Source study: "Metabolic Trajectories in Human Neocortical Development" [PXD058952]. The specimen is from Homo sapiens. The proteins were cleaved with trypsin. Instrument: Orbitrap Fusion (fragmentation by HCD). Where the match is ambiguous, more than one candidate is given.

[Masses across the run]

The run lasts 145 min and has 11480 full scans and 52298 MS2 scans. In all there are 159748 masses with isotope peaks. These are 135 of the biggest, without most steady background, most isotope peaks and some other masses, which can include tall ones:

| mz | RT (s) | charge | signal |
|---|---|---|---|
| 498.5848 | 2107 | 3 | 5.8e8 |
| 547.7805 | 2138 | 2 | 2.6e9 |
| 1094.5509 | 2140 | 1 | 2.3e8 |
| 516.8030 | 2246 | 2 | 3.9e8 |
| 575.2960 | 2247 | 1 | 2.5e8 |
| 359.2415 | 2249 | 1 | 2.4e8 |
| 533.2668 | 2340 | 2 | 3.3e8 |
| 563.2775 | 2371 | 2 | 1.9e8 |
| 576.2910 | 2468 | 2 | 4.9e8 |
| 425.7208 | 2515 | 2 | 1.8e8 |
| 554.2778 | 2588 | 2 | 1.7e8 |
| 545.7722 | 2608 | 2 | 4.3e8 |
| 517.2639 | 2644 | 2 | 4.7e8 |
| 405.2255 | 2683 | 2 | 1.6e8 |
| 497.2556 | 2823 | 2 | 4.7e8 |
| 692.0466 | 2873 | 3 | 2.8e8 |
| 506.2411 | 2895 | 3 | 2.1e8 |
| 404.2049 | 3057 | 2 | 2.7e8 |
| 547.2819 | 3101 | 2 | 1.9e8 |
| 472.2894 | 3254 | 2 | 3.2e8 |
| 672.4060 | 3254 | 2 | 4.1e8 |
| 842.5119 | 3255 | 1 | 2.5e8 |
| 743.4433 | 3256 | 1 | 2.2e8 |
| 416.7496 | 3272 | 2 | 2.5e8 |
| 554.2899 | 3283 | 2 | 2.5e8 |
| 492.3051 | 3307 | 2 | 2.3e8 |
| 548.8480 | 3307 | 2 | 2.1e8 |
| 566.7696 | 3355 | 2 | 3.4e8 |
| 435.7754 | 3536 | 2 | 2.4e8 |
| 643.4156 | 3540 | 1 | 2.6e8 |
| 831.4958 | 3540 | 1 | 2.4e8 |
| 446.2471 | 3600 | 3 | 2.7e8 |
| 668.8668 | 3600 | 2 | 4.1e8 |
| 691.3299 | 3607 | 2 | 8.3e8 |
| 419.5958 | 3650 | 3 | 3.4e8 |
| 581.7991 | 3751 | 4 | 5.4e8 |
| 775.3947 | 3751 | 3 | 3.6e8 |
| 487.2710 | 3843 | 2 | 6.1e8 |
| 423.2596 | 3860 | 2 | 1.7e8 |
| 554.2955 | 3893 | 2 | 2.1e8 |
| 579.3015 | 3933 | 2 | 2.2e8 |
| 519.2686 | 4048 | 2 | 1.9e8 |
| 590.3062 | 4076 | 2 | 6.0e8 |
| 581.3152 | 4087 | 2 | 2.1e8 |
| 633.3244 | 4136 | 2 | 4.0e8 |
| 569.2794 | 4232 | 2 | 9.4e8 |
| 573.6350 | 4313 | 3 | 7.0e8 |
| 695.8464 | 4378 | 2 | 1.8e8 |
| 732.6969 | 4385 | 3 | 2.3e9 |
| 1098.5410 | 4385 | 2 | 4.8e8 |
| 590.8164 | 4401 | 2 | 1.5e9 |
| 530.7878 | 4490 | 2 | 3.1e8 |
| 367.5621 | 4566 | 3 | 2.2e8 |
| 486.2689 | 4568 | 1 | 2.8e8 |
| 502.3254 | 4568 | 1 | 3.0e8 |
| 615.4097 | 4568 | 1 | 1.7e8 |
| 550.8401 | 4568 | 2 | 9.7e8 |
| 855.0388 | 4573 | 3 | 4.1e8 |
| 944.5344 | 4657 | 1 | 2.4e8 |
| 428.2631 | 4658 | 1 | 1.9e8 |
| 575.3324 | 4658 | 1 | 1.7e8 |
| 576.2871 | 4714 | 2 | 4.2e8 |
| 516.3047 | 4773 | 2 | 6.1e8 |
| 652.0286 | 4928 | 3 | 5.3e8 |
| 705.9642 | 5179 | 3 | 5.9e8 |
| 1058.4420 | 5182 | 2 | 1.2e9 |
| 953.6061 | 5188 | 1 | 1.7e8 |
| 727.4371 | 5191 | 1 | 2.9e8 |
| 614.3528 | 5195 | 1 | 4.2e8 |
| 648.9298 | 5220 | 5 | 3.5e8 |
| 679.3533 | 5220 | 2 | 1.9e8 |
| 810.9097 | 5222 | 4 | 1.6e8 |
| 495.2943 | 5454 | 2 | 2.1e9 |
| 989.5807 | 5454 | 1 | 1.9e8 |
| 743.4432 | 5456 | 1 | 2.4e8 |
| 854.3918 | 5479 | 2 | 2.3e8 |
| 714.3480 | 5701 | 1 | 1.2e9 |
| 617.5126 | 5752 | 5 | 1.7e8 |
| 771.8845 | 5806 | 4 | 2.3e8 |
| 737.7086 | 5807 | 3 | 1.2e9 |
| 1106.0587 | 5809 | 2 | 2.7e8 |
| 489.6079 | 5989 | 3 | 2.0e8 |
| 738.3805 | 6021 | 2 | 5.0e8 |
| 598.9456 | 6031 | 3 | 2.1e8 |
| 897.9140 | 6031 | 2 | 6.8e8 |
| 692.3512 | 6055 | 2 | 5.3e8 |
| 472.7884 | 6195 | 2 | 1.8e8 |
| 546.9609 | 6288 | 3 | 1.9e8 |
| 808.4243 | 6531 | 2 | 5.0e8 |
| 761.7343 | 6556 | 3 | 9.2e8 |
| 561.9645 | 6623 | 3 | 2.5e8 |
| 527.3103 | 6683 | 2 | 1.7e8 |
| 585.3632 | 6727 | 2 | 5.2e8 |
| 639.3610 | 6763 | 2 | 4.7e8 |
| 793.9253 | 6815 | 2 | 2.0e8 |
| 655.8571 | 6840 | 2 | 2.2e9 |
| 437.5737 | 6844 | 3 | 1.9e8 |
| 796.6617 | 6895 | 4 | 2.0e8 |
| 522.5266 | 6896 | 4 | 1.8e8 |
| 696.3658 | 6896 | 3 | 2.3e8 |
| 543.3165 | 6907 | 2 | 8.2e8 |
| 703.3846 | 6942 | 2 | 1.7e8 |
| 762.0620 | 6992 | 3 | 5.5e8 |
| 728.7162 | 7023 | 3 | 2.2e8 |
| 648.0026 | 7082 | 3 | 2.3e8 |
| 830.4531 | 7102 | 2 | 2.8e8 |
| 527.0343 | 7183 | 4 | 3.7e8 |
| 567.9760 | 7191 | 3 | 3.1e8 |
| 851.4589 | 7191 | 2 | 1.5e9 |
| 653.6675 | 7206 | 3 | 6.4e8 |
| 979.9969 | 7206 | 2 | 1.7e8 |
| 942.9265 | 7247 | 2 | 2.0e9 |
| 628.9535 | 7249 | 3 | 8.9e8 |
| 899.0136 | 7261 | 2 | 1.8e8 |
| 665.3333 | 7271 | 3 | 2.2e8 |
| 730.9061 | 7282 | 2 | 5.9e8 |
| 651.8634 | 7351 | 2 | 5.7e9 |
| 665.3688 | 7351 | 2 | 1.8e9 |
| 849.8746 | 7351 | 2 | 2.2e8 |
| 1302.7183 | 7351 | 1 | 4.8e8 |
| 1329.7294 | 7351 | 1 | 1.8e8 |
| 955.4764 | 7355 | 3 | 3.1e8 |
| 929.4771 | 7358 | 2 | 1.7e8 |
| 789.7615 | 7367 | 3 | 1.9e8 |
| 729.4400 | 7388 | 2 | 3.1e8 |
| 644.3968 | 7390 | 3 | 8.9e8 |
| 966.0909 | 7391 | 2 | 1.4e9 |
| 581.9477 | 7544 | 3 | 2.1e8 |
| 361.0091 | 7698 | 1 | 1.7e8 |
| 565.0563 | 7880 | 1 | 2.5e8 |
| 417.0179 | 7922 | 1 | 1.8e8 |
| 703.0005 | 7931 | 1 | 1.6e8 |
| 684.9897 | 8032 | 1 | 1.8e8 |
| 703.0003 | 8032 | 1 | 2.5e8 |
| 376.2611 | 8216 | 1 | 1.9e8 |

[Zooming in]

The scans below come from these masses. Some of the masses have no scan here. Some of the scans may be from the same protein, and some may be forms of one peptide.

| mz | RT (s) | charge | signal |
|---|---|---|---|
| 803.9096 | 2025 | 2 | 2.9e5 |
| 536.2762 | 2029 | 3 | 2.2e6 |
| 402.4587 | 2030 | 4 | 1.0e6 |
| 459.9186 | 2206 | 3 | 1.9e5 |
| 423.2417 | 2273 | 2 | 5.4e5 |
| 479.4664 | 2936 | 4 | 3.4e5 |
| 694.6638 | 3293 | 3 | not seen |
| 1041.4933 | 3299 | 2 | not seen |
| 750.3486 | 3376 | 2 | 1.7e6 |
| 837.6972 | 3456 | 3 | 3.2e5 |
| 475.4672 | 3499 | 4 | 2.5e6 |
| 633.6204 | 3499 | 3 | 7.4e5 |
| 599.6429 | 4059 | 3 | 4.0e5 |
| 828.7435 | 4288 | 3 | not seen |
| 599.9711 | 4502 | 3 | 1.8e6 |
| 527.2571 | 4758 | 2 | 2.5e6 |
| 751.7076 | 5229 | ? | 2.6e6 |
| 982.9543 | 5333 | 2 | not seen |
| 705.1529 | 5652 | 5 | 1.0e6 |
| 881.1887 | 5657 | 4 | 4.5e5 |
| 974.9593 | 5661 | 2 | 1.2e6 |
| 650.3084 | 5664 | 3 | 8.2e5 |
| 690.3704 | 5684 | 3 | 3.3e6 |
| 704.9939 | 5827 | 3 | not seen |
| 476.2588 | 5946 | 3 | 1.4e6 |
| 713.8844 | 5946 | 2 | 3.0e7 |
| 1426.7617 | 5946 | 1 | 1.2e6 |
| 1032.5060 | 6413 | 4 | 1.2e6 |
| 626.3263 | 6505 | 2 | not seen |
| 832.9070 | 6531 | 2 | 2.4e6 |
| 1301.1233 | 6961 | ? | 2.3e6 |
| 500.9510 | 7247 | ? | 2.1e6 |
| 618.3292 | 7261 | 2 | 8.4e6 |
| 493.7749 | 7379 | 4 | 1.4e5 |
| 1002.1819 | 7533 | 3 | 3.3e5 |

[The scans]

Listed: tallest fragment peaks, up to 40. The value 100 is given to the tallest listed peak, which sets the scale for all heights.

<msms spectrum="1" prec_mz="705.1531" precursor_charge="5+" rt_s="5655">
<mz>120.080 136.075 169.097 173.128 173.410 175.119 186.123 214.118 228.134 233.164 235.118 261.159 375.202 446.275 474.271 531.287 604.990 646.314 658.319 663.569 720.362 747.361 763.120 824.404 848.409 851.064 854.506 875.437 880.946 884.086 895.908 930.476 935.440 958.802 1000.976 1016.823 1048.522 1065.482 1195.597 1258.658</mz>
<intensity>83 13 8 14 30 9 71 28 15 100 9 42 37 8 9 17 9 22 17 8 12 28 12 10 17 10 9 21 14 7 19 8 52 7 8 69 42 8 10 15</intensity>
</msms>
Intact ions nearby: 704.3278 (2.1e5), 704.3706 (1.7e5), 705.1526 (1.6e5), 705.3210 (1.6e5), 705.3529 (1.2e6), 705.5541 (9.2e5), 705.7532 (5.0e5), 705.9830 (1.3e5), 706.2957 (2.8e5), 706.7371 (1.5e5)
Proposed sequence: FLNVSSSYPHSGGSELVLHDHPIISTTDNLER - confident
From: T-box brain protein 1 (TBR1, Q16650)
Peak identities:
- 120.080: F immonium
- 136.075: Y immonium
- 175.119: y1
- 186.123: internal-NV-CO
- 214.118: internal-NV
- 228.134: internal-LN
- 233.164: a2
- 235.118: internal-PH
- 261.159: b2
- 375.202: b3
- 446.275: a4
- 474.271: b4
- 531.287: y4
- 646.314: y5
- 747.361: y6
- 824.404: y14++
- 848.409: y7
- 875.437: y24+++
- 880.946: y15++
- 930.476: y16++
- 935.440: y8
- 958.802: y26+++
- 1016.823: y28+++
- 1048.522: y9
- 1195.597: y22++
- 1258.658: y11

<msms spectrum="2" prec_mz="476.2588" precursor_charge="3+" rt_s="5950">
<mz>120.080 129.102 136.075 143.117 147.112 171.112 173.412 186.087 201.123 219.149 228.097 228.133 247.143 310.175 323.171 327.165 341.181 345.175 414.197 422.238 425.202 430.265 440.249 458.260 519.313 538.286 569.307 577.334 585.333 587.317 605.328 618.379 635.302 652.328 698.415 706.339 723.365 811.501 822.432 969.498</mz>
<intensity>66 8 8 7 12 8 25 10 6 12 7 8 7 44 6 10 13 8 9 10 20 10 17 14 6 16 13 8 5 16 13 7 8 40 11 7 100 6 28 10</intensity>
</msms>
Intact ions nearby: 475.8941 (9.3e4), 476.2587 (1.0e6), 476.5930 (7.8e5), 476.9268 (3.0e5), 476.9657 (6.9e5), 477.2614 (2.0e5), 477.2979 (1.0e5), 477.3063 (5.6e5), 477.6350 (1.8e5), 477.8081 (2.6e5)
Proposed sequence: LGSTVFVANLDYK - confident
From: Heterogeneous nuclear ribonucleoprotein M (HNRNPM, P52272)
Peak identities:
- 120.080: F immonium
- 129.102: y1-H2O
- 136.075: Y immonium
- 143.117: a2
- 147.112: y1
- 171.112: b2
- 186.087: internal-AN
- 201.123: internal-TV
- 219.149: internal-VF-CO
- 228.133: internal-NL
- 247.143: internal-VF
- 310.175: y2
- 341.181: b4-H2O
- 345.175: internal-GSTV
- 414.197: internal-ANLD
- 425.202: y3
- 430.265: a5
- 440.249: b5-H2O
- 458.260: b5
- 538.286: y4
- 577.334: a6
- 587.317: b6-H2O
- 605.328: b6
- 635.302: y5-NH3
- 652.328: y5
- 706.339: y6-NH3
- 723.365: y6
- 822.432: y7
- 969.498: y8
Likely interfering peptide: IRVESLLVTAISK (3+), giving y5 519.313, b5 585.333, y6 618.379, b6 698.415, b7 811.501

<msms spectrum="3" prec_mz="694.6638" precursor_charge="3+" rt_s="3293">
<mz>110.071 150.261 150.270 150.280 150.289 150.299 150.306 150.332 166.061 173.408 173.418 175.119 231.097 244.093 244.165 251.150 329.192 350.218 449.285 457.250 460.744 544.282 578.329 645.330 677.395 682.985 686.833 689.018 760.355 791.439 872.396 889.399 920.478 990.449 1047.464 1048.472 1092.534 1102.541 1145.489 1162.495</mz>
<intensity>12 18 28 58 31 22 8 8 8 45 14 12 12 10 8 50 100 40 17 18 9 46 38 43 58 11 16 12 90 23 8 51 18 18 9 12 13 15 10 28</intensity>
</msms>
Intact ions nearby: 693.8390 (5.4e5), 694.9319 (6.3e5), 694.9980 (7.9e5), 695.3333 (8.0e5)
Proposed sequence: LHVVEVNEDGTEDTSQPGR - confident
From: T-box brain protein 1 (TBR1, Q16650)
Peak identities:
- 110.071: H immonium
- 175.119: y1
- 231.097: internal-TE
- 244.093: internal-NE
- 251.150: b2
- 329.192: y3
- 350.218: b3
- 449.285: b4
- 457.250: y4
- 460.744: b8++
- 544.282: y5
- 578.329: b5
- 645.330: y6
- 677.395: b6
- 760.355: y7
- 791.439: b7
- 889.399: y8
- 920.478: b8
- 990.449: y9
- 1047.464: y10
- 1092.534: b10
- 1162.495: y11

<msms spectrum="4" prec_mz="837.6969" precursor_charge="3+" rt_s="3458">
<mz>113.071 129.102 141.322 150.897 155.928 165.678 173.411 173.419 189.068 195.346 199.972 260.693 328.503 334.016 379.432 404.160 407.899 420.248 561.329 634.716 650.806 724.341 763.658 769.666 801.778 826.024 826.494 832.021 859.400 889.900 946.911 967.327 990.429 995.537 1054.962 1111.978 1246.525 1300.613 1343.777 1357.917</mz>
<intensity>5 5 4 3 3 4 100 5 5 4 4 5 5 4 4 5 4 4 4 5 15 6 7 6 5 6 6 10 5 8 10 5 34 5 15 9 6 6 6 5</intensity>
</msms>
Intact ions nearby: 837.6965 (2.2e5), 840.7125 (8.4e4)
Proposed sequence: GMTNQSDTDNFPDSKDSPGDVQR - probable
From: T-box brain protein 1 (TBR1, Q16650)
Peak identities:
- 189.068: b2
- 404.160: b4
- 650.806: y12++
- 724.341: y13++
- 832.021: precursor-NH3+++
- 946.911: y17++
- 990.429: y18++
- 1300.613: y12

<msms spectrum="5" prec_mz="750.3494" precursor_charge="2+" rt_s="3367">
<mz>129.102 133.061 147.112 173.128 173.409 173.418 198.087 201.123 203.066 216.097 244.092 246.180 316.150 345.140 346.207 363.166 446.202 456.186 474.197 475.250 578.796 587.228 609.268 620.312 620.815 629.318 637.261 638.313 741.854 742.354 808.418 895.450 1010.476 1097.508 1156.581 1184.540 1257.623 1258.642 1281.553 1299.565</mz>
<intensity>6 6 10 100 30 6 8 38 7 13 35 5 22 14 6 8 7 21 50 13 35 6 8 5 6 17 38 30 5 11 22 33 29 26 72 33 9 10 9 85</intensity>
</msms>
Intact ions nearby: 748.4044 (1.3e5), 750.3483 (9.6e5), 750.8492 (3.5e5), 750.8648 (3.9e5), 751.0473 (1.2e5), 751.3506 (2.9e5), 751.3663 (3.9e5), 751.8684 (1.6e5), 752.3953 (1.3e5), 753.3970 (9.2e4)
Proposed sequence: SIDSSDSGIYEQAK - confident
From: T-box brain protein 1 (TBR1, Q16650)
Peak identities:
- 129.102: y1-H2O
- 147.112: y1
- 173.128: a2
- 201.123: b2
- 203.066: internal-DS
- 316.150: b3
- 346.207: y3
- 475.250: y4
- 587.228: b6-H2O
- 638.313: y5
- 808.418: y7
- 895.450: y8
- 1010.476: y9
- 1097.508: y10
- 1184.540: y11
- 1281.553: y12-H2O
- 1299.565: y12

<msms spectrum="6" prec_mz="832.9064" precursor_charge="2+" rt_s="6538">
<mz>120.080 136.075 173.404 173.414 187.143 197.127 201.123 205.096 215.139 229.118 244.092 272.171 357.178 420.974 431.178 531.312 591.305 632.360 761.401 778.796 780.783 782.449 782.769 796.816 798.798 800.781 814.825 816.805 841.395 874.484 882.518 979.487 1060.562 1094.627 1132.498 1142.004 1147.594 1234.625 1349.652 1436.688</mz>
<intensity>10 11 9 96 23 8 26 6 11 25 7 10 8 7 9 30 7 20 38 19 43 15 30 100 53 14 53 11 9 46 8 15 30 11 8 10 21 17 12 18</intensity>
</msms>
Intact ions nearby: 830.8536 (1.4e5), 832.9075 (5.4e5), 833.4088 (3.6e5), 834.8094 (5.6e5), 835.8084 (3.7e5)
Proposed sequence: DLSDSSWIETPSSIK - confident
From: T-box brain protein 1 (TBR1, Q16650)
Peak identities:
- 201.123: a2
- 229.118: b2
- 431.178: b4
- 531.312: y5
- 632.360: y6
- 761.401: y7
- 874.484: y8
- 1060.562: y9
- 1147.594: y10
- 1234.625: y11
- 1349.652: y12
- 1436.688: y13

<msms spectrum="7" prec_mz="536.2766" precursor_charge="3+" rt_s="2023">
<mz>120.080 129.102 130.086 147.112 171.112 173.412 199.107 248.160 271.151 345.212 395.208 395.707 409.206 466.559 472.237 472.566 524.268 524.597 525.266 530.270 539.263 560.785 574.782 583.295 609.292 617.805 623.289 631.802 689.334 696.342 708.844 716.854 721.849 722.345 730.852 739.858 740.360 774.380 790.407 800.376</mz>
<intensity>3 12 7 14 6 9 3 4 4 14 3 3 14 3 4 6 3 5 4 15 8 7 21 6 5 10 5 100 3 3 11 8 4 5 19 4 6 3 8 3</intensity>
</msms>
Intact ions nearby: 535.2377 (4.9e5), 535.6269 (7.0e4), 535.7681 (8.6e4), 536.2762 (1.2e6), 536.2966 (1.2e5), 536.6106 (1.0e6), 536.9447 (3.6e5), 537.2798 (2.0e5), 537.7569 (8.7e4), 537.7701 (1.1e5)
Proposed sequence: RGGNRFEPYANPTK - confident
From: Heterogeneous nuclear ribonucleoprotein M (HNRNPM, P52272)
Peak identities:
- 120.080: F immonium
- 129.102: y1-H2O
- 130.086: y1-NH3
- 147.112: y1
- 171.112: internal-PT-CO
- 199.107: internal-PT
- 248.160: y2
- 271.151: b3
- 345.212: y3
- 395.707: y7++
- 409.206: b7++
- 524.268: b5-NH3
- 530.270: precursor-H2O+++
- 539.263: b9++
- 574.782: b10++
- 623.289: b11-NH3++
- 631.802: b11++
- 716.854: y13-H2O++
- 721.849: b13-H2O++
- 722.345: b13-NH3++
- 730.852: b13++
- 790.407: y7
- 800.376: b7-NH3

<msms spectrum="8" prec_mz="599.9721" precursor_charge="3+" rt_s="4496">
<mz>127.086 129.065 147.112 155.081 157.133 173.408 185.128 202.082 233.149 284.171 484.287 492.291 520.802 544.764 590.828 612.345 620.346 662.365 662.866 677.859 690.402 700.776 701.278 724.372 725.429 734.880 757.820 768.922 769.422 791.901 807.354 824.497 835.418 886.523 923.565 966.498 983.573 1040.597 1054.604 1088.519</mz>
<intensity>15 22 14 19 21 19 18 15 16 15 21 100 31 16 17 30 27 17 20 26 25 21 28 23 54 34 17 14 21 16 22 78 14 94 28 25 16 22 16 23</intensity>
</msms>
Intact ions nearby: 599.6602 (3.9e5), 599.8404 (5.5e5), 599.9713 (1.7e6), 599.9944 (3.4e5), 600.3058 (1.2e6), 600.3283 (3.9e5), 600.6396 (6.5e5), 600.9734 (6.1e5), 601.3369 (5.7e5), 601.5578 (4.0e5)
Proposed sequence: GASNNN(+0.98)GQMVVLQSLHK - probable
From: T-box brain protein 1 (TBR1, Q16650)
Peak identities:
- 129.065: b2
- 147.112: y1
- 284.171: y2
- 484.287: y4
- 612.345: y5
- 620.346: y11++
- 677.859: y12++
- 725.429: y6
- 734.880: y13++
- 791.901: y14++
- 824.497: y7
- 835.418: y15++
- 923.565: y8
- 1054.604: y9

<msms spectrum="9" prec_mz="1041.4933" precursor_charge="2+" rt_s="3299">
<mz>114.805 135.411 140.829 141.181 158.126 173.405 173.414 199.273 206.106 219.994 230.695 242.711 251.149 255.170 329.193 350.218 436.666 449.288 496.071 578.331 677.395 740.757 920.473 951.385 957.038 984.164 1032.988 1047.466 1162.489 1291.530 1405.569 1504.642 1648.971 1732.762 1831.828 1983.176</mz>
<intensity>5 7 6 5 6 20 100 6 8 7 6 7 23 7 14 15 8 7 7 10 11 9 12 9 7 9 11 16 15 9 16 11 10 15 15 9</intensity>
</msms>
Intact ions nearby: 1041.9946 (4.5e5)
The same neutral mass as scan 3, in a different charge state and at about the same time. Recurring here: that scan's b3, b4, b5, b6, b8, y3, y10 and y11.
Proposed sequence: LHVVEVNEDGTEDTSQPGR - confident
From: T-box brain protein 1 (TBR1, Q16650)
Peak identities:
- 251.149: b2
- 329.193: y3
- 350.218: b3
- 449.288: b4
- 578.331: b5
- 677.395: b6
- 920.473: b8
- 1032.988: precursor-NH3++
- 1047.466: y10
- 1162.489: y11
- 1291.530: y12
- 1405.569: y13
- 1504.642: y14
- 1732.762: y16
- 1831.828: y17

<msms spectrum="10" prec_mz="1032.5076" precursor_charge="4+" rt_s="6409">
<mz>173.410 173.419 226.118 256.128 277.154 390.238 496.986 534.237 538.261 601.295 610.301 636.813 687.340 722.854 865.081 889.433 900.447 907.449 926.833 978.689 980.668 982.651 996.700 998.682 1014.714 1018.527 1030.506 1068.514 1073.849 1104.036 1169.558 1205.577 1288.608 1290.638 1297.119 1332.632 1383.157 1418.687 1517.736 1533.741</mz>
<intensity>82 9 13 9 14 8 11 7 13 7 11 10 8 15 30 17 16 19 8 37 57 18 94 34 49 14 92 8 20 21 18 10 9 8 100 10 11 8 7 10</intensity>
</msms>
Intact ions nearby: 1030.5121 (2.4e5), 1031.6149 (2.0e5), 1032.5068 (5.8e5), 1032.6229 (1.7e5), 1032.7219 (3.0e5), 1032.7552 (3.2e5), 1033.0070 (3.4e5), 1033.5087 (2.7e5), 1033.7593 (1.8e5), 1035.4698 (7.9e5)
Proposed sequence: YLLSQSSQPQSAATAPSAMFPYPGQHGPAHPAFSIGSPSR with an M+1 precursor - probable
From: T-box brain protein 1 (TBR1, Q16650)
Peak identities:
- 226.118: internal-QP
- 256.128: internal-APS
- 277.154: b2
- 390.238: b3
- 534.237: internal-PSAMF
- 687.340: y20+++
- 865.081: y25+++
- 889.433: b8-H2O
- 900.447: y18++
- 907.449: b8
- 1018.527: y10
- 1030.506: y20++
- 1073.849: y32+++
- 1104.036: y21++
- 1169.558: y22++
- 1288.608: y25-NH3++
- 1290.638: b12
- 1297.119: y25++
- 1332.632: y26++
- 1383.157: y27++
- 1418.687: y28++
- 1533.741: b15

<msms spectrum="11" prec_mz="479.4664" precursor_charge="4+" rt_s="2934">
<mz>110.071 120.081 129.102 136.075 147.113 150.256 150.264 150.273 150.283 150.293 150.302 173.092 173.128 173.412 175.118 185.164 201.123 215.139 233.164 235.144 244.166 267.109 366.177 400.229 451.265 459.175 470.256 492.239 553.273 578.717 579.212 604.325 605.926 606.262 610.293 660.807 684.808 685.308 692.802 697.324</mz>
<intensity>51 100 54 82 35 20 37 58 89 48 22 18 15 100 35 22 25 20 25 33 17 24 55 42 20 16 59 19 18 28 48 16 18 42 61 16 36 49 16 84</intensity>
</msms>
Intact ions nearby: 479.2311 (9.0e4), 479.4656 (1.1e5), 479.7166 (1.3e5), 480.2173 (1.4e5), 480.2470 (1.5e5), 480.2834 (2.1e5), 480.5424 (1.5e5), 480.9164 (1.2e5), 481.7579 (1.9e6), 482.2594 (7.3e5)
Proposed sequence: VYM(+15.99)HPDSPNTGAHWMR - probable
From: T-box brain protein 1 (TBR1, Q16650)
Peak identities:
- 110.071: H immonium
- 136.075: Y immonium
- 175.118: y1
- 235.144: a2
- 492.239: y3
- 605.926: y15+++
- 684.808: y12++
- 685.308: y12++ isotope

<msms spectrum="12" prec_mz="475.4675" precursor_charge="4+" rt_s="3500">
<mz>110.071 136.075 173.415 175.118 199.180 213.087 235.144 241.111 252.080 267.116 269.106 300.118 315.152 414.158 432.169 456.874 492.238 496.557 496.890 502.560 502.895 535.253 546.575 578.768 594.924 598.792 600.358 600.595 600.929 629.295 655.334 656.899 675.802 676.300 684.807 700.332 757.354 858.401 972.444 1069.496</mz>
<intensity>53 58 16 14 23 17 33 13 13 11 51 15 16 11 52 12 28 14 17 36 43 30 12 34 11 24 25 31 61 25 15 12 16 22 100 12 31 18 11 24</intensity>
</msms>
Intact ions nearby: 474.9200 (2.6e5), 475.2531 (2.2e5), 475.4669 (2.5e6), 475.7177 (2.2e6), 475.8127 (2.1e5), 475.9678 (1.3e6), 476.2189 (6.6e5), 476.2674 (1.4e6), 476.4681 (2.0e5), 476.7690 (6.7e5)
Relative to scan 11, this peptide measures about 16.00 Da lighter. Recurring here: scan 11's y1, y3 and y12++. Shifted by that mass, divided by the ion's charge: that scan's y15+++ to 600.595.
Proposed sequence: VYMHPDSPNTGAHWMR - confident
From: T-box brain protein 1 (TBR1, Q16650)
Peak identities:
- 110.071: H immonium
- 136.075: Y immonium
- 175.118: y1
- 213.087: internal-PD
- 235.144: a2
- 241.111: internal-MH-CO
- 269.106: internal-MH
- 300.118: internal-PDS
- 315.152: y4++
- 414.158: internal-DSPN
- 432.169: internal-YMH
- 456.874: y12+++
- 492.238: y3
- 502.560: y13+++
- 502.895: y13+++ isotope
- 535.253: y9++
- 578.768: y10++
- 600.595: y15+++
- 600.929: y15+++ isotope
- 629.295: y4
- 675.802: y12-H2O++
- 676.300: y12-NH3++
- 684.807: y12++
- 700.332: y5
- 757.354: y6
- 858.401: y7
- 972.444: y8
- 1069.496: y9

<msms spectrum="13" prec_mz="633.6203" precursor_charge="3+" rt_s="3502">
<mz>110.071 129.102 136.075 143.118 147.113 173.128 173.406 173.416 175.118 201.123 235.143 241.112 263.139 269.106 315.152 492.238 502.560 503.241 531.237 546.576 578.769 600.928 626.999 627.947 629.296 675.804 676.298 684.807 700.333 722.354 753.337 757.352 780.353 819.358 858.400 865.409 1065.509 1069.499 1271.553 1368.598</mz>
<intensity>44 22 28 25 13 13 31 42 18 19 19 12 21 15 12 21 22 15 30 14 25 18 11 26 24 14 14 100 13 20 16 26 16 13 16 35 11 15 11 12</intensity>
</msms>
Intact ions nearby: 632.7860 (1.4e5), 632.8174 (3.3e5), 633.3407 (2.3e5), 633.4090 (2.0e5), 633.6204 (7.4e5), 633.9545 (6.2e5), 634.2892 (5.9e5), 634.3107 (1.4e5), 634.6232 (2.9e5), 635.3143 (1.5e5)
Same neutral mass as scan 12, at another charge and at about the same time. The peaks in common include that scan's y4++, y5, y6, y7, y9, y10++, y12++ and y13+++.
Proposed sequence: VYMHPDSPNTGAHWMR - confident
From: T-box brain protein 1 (TBR1, Q16650)
Peak identities:
- 110.071: H immonium
- 136.075: Y immonium
- 175.118: y1
- 235.143: a2
- 241.112: internal-MH-CO
- 263.139: b2
- 269.106: internal-MH
- 315.152: y4++
- 492.238: y3
- 502.560: y13+++
- 503.241: a4
- 531.237: b4
- 578.769: y10++
- 627.947: precursor-NH3+++
- 629.296: y4
- 675.804: y12-H2O++
- 676.298: y12-NH3++
- 684.807: y12++
- 700.333: y5
- 753.337: y13++
- 757.352: y6
- 858.400: y7
- 1069.499: y9
- 1271.553: y11
- 1368.598: y12

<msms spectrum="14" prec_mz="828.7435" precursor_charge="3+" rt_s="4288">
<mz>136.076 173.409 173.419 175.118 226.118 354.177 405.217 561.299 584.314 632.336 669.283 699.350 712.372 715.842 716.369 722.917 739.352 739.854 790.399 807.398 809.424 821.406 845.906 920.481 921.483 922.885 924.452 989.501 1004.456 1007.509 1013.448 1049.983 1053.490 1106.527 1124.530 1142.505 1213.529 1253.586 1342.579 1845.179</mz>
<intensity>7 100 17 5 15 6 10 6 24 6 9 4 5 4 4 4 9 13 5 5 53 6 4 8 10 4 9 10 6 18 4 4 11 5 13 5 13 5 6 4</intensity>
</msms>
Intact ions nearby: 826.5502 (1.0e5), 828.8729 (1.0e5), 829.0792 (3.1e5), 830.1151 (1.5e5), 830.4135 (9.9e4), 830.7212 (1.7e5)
Proposed sequence: SVPHTN(+0.98)GLLSPQQAEDPGAPSPQR - likely
From: T-box brain protein 1 (TBR1, Q16650), if the peptide is right
Peak identities:
- 175.118: y1
- 226.118: internal-PQ
- 354.177: internal-PQQ
- 405.217: y8++
- 584.314: y5
- 669.283: internal-PQQAED
- 712.372: y7
- 716.369: b14++
- 739.352: y14++
- 739.854: y14++ isotope
- 807.398: b8
- 809.424: y8
- 920.481: b9
- 924.452: y9
- 989.501: b10-H2O
- 1007.509: b10
- 1053.490: y10
- 1106.527: y11-H2O
- 1124.530: y11

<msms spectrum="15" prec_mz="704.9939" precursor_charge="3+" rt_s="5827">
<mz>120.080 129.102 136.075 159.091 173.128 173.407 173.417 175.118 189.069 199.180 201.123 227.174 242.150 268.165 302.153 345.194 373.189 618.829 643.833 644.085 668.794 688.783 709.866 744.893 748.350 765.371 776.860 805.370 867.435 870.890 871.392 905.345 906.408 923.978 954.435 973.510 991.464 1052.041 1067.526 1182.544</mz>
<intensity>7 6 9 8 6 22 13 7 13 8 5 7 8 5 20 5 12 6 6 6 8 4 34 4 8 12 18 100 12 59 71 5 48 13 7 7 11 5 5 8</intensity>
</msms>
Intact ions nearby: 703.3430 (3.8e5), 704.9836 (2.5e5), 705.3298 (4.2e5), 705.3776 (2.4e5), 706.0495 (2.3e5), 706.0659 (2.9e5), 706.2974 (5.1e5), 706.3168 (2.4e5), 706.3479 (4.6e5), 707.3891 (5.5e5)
Proposed sequence: MGLAMGGGGGASFDRAIEMER - probable
From: Heterogeneous nuclear ribonucleoprotein M (HNRNPM, P52272)
Peak identities:
- 120.080: F immonium
- 175.118: y1
- 189.069: b2
- 242.150: internal-GLA
- 302.153: b3
- 345.194: a4
- 373.189: b4
- 748.350: y14++
- 776.860: y15++
- 805.370: y16++
- 870.890: y17++
- 871.392: y17++ isotope
- 906.408: y18++
- 954.435: y19-NH3++
- 991.464: y20++

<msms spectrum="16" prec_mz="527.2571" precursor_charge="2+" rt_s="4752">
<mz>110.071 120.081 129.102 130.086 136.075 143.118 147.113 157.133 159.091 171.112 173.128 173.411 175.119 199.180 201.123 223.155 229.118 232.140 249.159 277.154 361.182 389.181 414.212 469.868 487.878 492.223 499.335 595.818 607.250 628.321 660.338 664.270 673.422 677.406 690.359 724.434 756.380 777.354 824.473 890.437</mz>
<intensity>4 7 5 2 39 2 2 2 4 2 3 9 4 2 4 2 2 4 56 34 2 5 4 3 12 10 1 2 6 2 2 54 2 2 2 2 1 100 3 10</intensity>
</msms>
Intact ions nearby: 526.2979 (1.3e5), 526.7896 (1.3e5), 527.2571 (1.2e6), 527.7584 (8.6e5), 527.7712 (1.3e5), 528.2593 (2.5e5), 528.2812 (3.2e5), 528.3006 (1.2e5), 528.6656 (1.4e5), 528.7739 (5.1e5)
Proposed sequence: YLLGDMEGR - confident
From: DNA damage-binding protein 1 (DDB1, Q16531)
Peak identities:
- 136.075: Y immonium
- 143.118: internal-LG-CO
- 171.112: internal-LG
- 175.119: y1
- 232.140: y2
- 249.159: a2
- 277.154: b2
- 361.182: y3
- 389.181: y7++
- 492.223: y4
- 607.250: y5
- 664.270: y6
- 777.354: y7
- 890.437: y8

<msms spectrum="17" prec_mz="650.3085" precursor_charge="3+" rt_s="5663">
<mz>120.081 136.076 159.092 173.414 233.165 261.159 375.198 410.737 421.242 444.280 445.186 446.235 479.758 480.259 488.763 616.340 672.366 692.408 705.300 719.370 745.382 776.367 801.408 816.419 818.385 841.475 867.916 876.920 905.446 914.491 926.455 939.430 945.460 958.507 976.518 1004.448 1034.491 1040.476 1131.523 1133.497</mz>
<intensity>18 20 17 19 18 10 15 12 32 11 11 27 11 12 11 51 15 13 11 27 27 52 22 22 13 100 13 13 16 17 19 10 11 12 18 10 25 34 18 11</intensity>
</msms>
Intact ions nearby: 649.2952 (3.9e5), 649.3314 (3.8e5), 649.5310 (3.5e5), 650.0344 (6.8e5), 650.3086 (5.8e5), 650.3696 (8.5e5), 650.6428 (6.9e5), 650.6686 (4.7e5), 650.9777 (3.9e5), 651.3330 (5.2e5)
Proposed sequence: MAGANPYLGEEAEGLAAER - confident
From: T-box brain protein 1 (TBR1, Q16650)
Peak identities:
- 136.076: Y immonium
- 375.198: y3
- 445.186: b5
- 446.235: y4
- 616.340: y6
- 705.300: b7
- 745.382: y7
- 816.419: y8
- 818.385: b8
- 945.460: y9
- 1004.448: b10
- 1131.523: y11
- 1133.497: b11
Likely interfering peptide: KGFSEGLWEIENNPTVK (3+), giving y4 444.280, y6 672.366, b7 719.370, y7 801.408, b8 905.446, y8 914.491, b9 1034.491

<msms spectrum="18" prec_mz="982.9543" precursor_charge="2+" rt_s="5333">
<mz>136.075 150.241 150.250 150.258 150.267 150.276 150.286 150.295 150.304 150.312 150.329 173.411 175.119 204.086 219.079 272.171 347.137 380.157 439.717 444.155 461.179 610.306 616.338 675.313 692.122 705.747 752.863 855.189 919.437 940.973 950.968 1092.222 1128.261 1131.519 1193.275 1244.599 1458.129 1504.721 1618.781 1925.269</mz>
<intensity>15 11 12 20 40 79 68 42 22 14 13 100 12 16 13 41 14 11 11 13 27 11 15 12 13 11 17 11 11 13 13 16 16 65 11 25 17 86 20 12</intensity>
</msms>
Relative to scan 17, this peptide measures about 15.99 Da heavier. The peaks in common include scan 17's y6 and y11. Moved by the same mass: that scan's b5 to 461.179.
Proposed sequence: M(+15.99)AGANPYLGEEAEGLAAER - probable
From: T-box brain protein 1 (TBR1, Q16650)
Peak identities:
- 136.075: Y immonium
- 175.119: y1
- 219.079: b2
- 347.137: b4
- 444.155: b5-NH3
- 461.179: b5
- 616.338: y6
- 752.863: y14++
- 1131.519: y11
- 1244.599: y12
- 1504.721: y14
- 1618.781: y15

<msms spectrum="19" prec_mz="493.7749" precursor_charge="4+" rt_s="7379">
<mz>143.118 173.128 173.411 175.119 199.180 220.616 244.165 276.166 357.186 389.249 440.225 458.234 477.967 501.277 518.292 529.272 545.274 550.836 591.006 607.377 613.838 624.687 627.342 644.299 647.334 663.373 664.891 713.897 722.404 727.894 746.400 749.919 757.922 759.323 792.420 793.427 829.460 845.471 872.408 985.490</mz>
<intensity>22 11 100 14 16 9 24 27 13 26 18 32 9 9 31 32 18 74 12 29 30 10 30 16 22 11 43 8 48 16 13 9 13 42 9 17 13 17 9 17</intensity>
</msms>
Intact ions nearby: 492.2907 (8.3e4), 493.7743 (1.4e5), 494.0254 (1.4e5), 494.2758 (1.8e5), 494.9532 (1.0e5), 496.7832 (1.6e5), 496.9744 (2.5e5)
Proposed sequence: REATADDLIK(+14.02)VVEELTR - probable
From: DNA damage-binding protein 1 (DDB1, Q16531)
Peak identities:
- 175.119: y1
- 220.616: b4-H2O++
- 276.166: y2
- 357.186: b3
- 389.249: y3
- 440.225: b4-H2O
- 458.234: b4
- 501.277: a5
- 518.292: y4
- 529.272: b5
- 550.836: y9++
- 607.377: y10++
- 613.838: b11++
- 644.299: b6
- 647.334: y5
- 663.373: b12++
- 664.891: y11++
- 713.897: y12-NH3++
- 722.404: y12++
- 727.894: b13++
- 746.400: y6
- 757.922: y13++
- 759.323: b7
- 792.420: b14++
- 845.471: y7
- 872.408: b8
- 985.490: b9

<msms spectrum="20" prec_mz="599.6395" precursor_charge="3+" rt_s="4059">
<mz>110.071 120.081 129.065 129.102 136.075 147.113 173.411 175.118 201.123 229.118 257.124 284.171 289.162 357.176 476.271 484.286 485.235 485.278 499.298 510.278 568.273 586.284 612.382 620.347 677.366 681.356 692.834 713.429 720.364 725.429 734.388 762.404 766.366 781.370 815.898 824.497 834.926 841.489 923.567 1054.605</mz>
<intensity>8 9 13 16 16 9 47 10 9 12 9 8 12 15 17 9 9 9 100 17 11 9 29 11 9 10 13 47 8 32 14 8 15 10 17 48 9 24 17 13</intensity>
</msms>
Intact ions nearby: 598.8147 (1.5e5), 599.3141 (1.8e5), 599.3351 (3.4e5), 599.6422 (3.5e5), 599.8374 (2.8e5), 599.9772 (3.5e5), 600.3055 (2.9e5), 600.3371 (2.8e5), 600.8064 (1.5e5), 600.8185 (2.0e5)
Compared with scan 8, the neutral mass is about 1.00 Da lighter. Shared peaks include scan 8's y1, y2, y4, y6, y7, y8, y9 and y11++. Shifted by that mass, divided by the ion's charge: scan 8's y12++ to 677.366, y13++ to 734.388, y15++ to 834.926.
Proposed sequence: GASNNNGQMVVLQSLHK - confident
From: T-box brain protein 1 (TBR1, Q16650)
Peak identities:
- 110.071: H immonium
- 129.065: b2
- 129.102: y1-H2O
- 147.113: y1
- 284.171: y2
- 484.286: y4
- 620.347: y11++
- 677.366: y12++
- 725.429: y6
- 734.388: y13++
- 824.497: y7
- 834.926: y15++
- 923.567: y8
- 1054.605: y9
Likely interfering peptide: LDQQTLPLGGR (2+), giving y1 175.118, b2 229.118, y3 289.162, b3 357.176, b4 485.235, y5 499.298, b5 586.284, y6 612.382, y7 713.429, y8 841.489

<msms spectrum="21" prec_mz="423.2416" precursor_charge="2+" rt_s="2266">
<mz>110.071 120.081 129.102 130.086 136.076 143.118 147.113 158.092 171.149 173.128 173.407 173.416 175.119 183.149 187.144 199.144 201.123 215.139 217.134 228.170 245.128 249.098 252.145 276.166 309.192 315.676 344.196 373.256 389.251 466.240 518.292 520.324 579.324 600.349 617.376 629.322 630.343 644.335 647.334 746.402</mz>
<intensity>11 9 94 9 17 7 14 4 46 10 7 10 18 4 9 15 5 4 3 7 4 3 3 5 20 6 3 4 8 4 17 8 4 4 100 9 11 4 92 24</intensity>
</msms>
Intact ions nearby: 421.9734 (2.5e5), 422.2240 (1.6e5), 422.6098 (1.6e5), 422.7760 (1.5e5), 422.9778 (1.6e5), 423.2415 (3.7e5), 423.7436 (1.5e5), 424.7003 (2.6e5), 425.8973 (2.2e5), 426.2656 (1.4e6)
Against scan 19, the neutral mass is about 1126.60 Da lighter. The peaks in common include scan 19's y1, y2, y3, y4, y5 and y6.
Proposed sequence: VVEELTR - confident
From: DNA damage-binding protein 1 (DDB1, Q16531) (or a close relative)
Peak identities:
- 158.092: y1-NH3
- 171.149: a2
- 175.119: y1
- 199.144: b2
- 276.166: y2
- 389.251: y3
- 518.292: y4
- 629.322: y5-H2O
- 647.334: y5
- 746.402: y6

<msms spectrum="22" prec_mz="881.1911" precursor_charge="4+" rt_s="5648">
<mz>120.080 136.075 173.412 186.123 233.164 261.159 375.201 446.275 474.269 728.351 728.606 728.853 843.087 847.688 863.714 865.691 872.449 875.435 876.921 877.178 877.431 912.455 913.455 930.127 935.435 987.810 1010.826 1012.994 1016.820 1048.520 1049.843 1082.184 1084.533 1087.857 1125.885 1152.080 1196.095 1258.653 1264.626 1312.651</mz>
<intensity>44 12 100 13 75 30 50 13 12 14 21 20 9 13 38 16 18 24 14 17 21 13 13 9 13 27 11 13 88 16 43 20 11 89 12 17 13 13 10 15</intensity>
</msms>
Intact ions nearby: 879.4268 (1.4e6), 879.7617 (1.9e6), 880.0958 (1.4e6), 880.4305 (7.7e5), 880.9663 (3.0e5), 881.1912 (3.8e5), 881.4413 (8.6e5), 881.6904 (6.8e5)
The same neutral mass as scan 1, in a different charge state and at about the same time. Shared peaks include scan 1's b2, b3, b4, y8, y9, y11, y24+++ and y28+++.
Proposed sequence: FLNVSSSYPHSGGSELVLHDHPIISTTDNLER - probable
From: T-box brain protein 1 (TBR1, Q16650)
Peak identities:
- 120.080: F immonium
- 136.075: Y immonium
- 233.164: a2
- 261.159: b2
- 375.201: b3
- 446.275: a4
- 474.269: b4
- 843.087: y23+++
- 875.435: y24+++
- 876.921: precursor-NH3++++
- 877.178: precursor-NH3++++ isotope
- 877.431: precursor-NH3++++ 2nd isotope
- 935.435: y8
- 987.810: y27+++
- 1016.820: y28+++
- 1048.520: y9
- 1049.843: y29+++
- 1087.857: y30+++
- 1152.080: y21++
- 1258.653: y11
- 1312.651: y24++

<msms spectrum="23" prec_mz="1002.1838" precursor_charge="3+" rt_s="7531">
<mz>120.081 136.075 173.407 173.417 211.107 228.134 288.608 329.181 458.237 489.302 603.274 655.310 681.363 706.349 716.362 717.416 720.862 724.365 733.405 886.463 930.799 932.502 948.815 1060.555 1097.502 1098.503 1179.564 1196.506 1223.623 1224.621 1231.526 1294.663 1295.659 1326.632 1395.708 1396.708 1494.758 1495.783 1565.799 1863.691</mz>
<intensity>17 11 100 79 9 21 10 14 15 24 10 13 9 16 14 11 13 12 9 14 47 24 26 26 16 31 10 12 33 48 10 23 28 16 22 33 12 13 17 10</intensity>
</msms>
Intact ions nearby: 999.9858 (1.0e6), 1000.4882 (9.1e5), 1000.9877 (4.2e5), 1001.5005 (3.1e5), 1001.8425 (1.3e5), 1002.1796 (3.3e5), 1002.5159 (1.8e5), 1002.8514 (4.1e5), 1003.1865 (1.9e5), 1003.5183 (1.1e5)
Proposed sequence: VQTFTFPETQFIAVTAYQNTDITQLK - confident
From: T-box brain protein 1 (TBR1, Q16650)
Peak identities:
- 120.081: F immonium
- 136.075: Y immonium
- 211.107: b2-NH3
- 228.134: b2
- 329.181: b3
- 458.237: b4-H2O
- 489.302: y4
- 603.274: internal-PETQF
- 706.349: b6-H2O
- 716.362: internal-PETQFI
- 717.416: y6
- 724.365: b6
- 932.502: y8
- 1060.555: y9
- 1179.564: b10
- 1223.623: y10
- 1224.621: y10 isotope
- 1294.663: y11
- 1295.659: y11 isotope
- 1326.632: b11
- 1395.708: y12
- 1396.708: y12 isotope
- 1565.799: y14

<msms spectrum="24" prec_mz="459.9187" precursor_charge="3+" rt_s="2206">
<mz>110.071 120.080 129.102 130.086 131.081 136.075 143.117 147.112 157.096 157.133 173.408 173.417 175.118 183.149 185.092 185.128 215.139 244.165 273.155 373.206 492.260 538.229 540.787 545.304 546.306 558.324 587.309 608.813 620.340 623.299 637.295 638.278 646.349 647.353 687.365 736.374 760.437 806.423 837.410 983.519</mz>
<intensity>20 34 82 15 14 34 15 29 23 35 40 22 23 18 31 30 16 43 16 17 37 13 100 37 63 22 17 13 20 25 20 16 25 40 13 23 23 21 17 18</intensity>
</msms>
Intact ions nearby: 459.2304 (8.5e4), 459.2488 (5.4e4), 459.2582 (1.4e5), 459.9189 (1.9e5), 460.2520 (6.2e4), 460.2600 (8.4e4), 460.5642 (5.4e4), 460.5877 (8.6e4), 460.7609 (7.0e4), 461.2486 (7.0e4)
Proposed sequence: SPLPPGAAEDAKPK - confident
From: T-box brain protein 1 (TBR1, Q16650)
Peak identities:
- 129.102: y1-H2O
- 130.086: y1-NH3
- 147.112: y1
- 157.096: a2
- 185.092: b2
- 244.165: y2
- 492.260: y10++
- 540.787: y11++
- 558.324: y5
- 620.340: b7
- 687.365: y6
- 983.519: y10

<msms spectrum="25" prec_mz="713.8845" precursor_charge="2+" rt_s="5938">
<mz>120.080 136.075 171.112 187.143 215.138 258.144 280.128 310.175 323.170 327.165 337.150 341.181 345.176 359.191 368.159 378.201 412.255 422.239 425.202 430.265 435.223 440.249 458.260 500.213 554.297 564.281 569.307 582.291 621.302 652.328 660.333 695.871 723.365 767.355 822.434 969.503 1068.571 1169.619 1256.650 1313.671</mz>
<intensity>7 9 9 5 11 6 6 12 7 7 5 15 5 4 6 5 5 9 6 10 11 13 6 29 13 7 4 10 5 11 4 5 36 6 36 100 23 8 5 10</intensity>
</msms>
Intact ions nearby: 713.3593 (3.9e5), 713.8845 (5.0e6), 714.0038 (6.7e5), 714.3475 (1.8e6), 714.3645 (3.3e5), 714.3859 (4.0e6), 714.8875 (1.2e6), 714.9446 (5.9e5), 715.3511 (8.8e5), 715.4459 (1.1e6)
The same neutral mass as scan 2, in a different charge state and at about the same time. Shared peaks include that scan's b2, b5, y2, y3, y5, y6, y7 and y8.
Proposed sequence: LGSTVFVANLDYK - confident
From: Heterogeneous nuclear ribonucleoprotein M (HNRNPM, P52272)
Peak identities:
- 120.080: F immonium
- 136.075: Y immonium
- 171.112: b2
- 258.144: b3
- 310.175: y2
- 341.181: b4-H2O
- 345.176: internal-GSTV
- 359.191: b4
- 425.202: y3
- 430.265: a5
- 435.223: internal-STVF
- 440.249: b5-H2O
- 458.260: b5
- 652.328: y5
- 723.365: y6
- 822.434: y7
- 969.503: y8
- 1068.571: y9
- 1169.619: y10
- 1256.650: y11
- 1313.671: y12

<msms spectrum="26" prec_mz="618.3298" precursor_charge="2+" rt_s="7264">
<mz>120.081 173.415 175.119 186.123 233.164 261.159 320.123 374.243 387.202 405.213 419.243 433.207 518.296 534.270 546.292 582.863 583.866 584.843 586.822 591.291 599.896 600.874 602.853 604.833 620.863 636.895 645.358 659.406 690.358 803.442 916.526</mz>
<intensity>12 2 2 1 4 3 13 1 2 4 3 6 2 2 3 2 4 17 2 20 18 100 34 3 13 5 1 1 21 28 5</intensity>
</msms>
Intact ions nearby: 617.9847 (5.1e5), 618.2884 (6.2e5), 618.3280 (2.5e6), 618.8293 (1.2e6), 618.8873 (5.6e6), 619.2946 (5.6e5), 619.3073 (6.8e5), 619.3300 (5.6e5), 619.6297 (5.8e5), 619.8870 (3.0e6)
Proposed sequence: GDFILVGDLMR - confident
From: DNA damage-binding protein 1 (DDB1, Q16531)
Peak identities:
- 120.081: F immonium
- 175.119: y1
- 320.123: b3
- 374.243: internal-FIL
- 405.213: a4
- 419.243: y3
- 433.207: b4
- 518.296: a5
- 534.270: y4
- 546.292: b5
- 591.291: y5
- 645.358: b6
- 690.358: y6
- 803.442: y7
- 916.526: y8

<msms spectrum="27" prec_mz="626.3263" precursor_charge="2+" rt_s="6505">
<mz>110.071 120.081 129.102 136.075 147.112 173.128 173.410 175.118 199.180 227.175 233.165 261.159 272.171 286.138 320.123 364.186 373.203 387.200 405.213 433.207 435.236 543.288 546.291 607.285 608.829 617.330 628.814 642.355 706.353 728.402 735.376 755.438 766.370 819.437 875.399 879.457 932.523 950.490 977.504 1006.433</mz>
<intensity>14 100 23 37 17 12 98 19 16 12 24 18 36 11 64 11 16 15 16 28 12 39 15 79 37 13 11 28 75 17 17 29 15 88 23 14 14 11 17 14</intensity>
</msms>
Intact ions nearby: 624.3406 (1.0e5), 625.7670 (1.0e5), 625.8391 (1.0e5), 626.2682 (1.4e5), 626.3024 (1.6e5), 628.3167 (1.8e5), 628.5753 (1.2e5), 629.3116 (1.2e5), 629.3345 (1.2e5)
Against scan 26, the neutral mass is about 15.99 Da heavier. Recurring here: that scan's b3, b4, b5 and y1. Shifted by that mass: scan 26's y3 to 435.236, y5 to 607.285, y6 to 706.353, y7 to 819.437, y8 to 932.523.
Proposed sequence: GDFILVGDLM(+15.99)R - confident
From: DNA damage-binding protein 1 (DDB1, Q16531)
Peak identities:
- 120.081: F immonium
- 175.118: y1
- 199.180: internal-IL-CO
- 227.175: internal-IL
- 233.165: internal-FI-CO
- 261.159: internal-FI
- 286.138: internal-GDL
- 320.123: b3
- 405.213: a4
- 433.207: b4
- 435.236: y3
- 543.288: y5-CH4SO
- 546.291: b5
- 607.285: y5
- 642.355: y6-CH4SO
- 706.353: y6
- 755.438: y7-CH4SO
- 819.437: y7
- 932.523: y8

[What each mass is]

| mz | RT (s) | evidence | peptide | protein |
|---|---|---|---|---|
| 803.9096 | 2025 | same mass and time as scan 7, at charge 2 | RGGNRFEPYANPTK | HNRNPM |
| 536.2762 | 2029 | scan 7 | RGGNRFEPYANPTK | HNRNPM |
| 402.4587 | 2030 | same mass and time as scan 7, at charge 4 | RGGNRFEPYANPTK | HNRNPM |
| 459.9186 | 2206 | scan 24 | SPLPPGAAEDAKPK | TBR1 |
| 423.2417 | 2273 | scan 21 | VVEELTR | DDB1 (or a close relative) |
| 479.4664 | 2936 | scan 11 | VYM(+15.99)HPDSPNTGAHWMR | TBR1 |
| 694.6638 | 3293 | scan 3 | LHVVEVNEDGTEDTSQPGR | TBR1 |
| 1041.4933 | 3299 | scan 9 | LHVVEVNEDGTEDTSQPGR | TBR1 |
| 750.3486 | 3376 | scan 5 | SIDSSDSGIYEQAK | TBR1 |
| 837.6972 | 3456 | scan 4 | GMTNQSDTDNFPDSKDSPGDVQR | TBR1 |
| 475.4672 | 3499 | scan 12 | VYMHPDSPNTGAHWMR | TBR1 |
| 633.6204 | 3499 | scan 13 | VYMHPDSPNTGAHWMR | TBR1 |
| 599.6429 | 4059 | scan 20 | GASNNNGQMVVLQSLHK | TBR1 |
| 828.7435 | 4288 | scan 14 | SVPHTN(+0.98)GLLSPQQAEDPGAPSPQR (uncertain) | TBR1, if the peptide is right |
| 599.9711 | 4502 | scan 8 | GASNNN(+0.98)GQMVVLQSLHK | TBR1 |
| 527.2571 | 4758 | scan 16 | YLLGDMEGR | DDB1 |
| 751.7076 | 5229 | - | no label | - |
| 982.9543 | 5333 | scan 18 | M(+15.99)AGANPYLGEEAEGLAAER | TBR1 |
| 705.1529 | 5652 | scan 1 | FLNVSSSYPHSGGSELVLHDHPIISTTDNLER | TBR1 |
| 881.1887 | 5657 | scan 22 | FLNVSSSYPHSGGSELVLHDHPIISTTDNLER | TBR1 |
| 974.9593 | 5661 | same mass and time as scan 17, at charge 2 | MAGANPYLGEEAEGLAAER | TBR1 |
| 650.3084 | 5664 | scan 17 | MAGANPYLGEEAEGLAAER | TBR1 |
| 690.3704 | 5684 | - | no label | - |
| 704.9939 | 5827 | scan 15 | MGLAMGGGGGASFDRAIEMER | HNRNPM |
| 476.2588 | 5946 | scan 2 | LGSTVFVANLDYK | HNRNPM |
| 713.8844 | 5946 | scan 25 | LGSTVFVANLDYK | HNRNPM |
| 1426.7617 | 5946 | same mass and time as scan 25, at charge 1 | LGSTVFVANLDYK | HNRNPM |
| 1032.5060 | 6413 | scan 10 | YLLSQSSQPQSAATAPSAMFPYPGQHGPAHPAFSIGSPSR with an M+1 precursor | TBR1 |
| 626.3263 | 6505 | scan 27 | GDFILVGDLM(+15.99)R | DDB1 |
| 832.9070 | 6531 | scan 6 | DLSDSSWIETPSSIK | TBR1 |
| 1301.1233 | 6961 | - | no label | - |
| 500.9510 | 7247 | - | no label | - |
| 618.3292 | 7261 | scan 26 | GDFILVGDLMR | DDB1 |
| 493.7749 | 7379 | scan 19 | REATADDLIK(+14.02)VVEELTR | DDB1 |
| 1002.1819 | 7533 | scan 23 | VQTFTFPETQFIAVTAYQNTDITQLK | TBR1 |

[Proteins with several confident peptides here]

- Scans 1, 3, 4, 5, 6, 8, 9, 10, 11, 12, 13, 17, 18, 20, 22, 23 and 24: 11 peptides of T-box brain protein 1 (TBR1, Q16650). These scans cover residues 17-48, 58-80, 105-144, 286-301, 316-332, 337-381 and 575-636 of its 682 residues. Scan 14 may belong here too.
- Scans 2, 7, 15 and 25: 3 peptides of Heterogeneous nuclear ribonucleoprotein M (HNRNPM, P52272). These scans cover residues 56-69, 202-214 and 607-627 of its 730 residues.
- Scans 16, 19, 21, 26 and 27: 4 peptides of DNA damage-binding protein 1 (DDB1, Q16531). These scans cover residues 271-279, 918-928 and 1122-1138 of its 1140 residues. 1 of the peptides could also come from a close relative.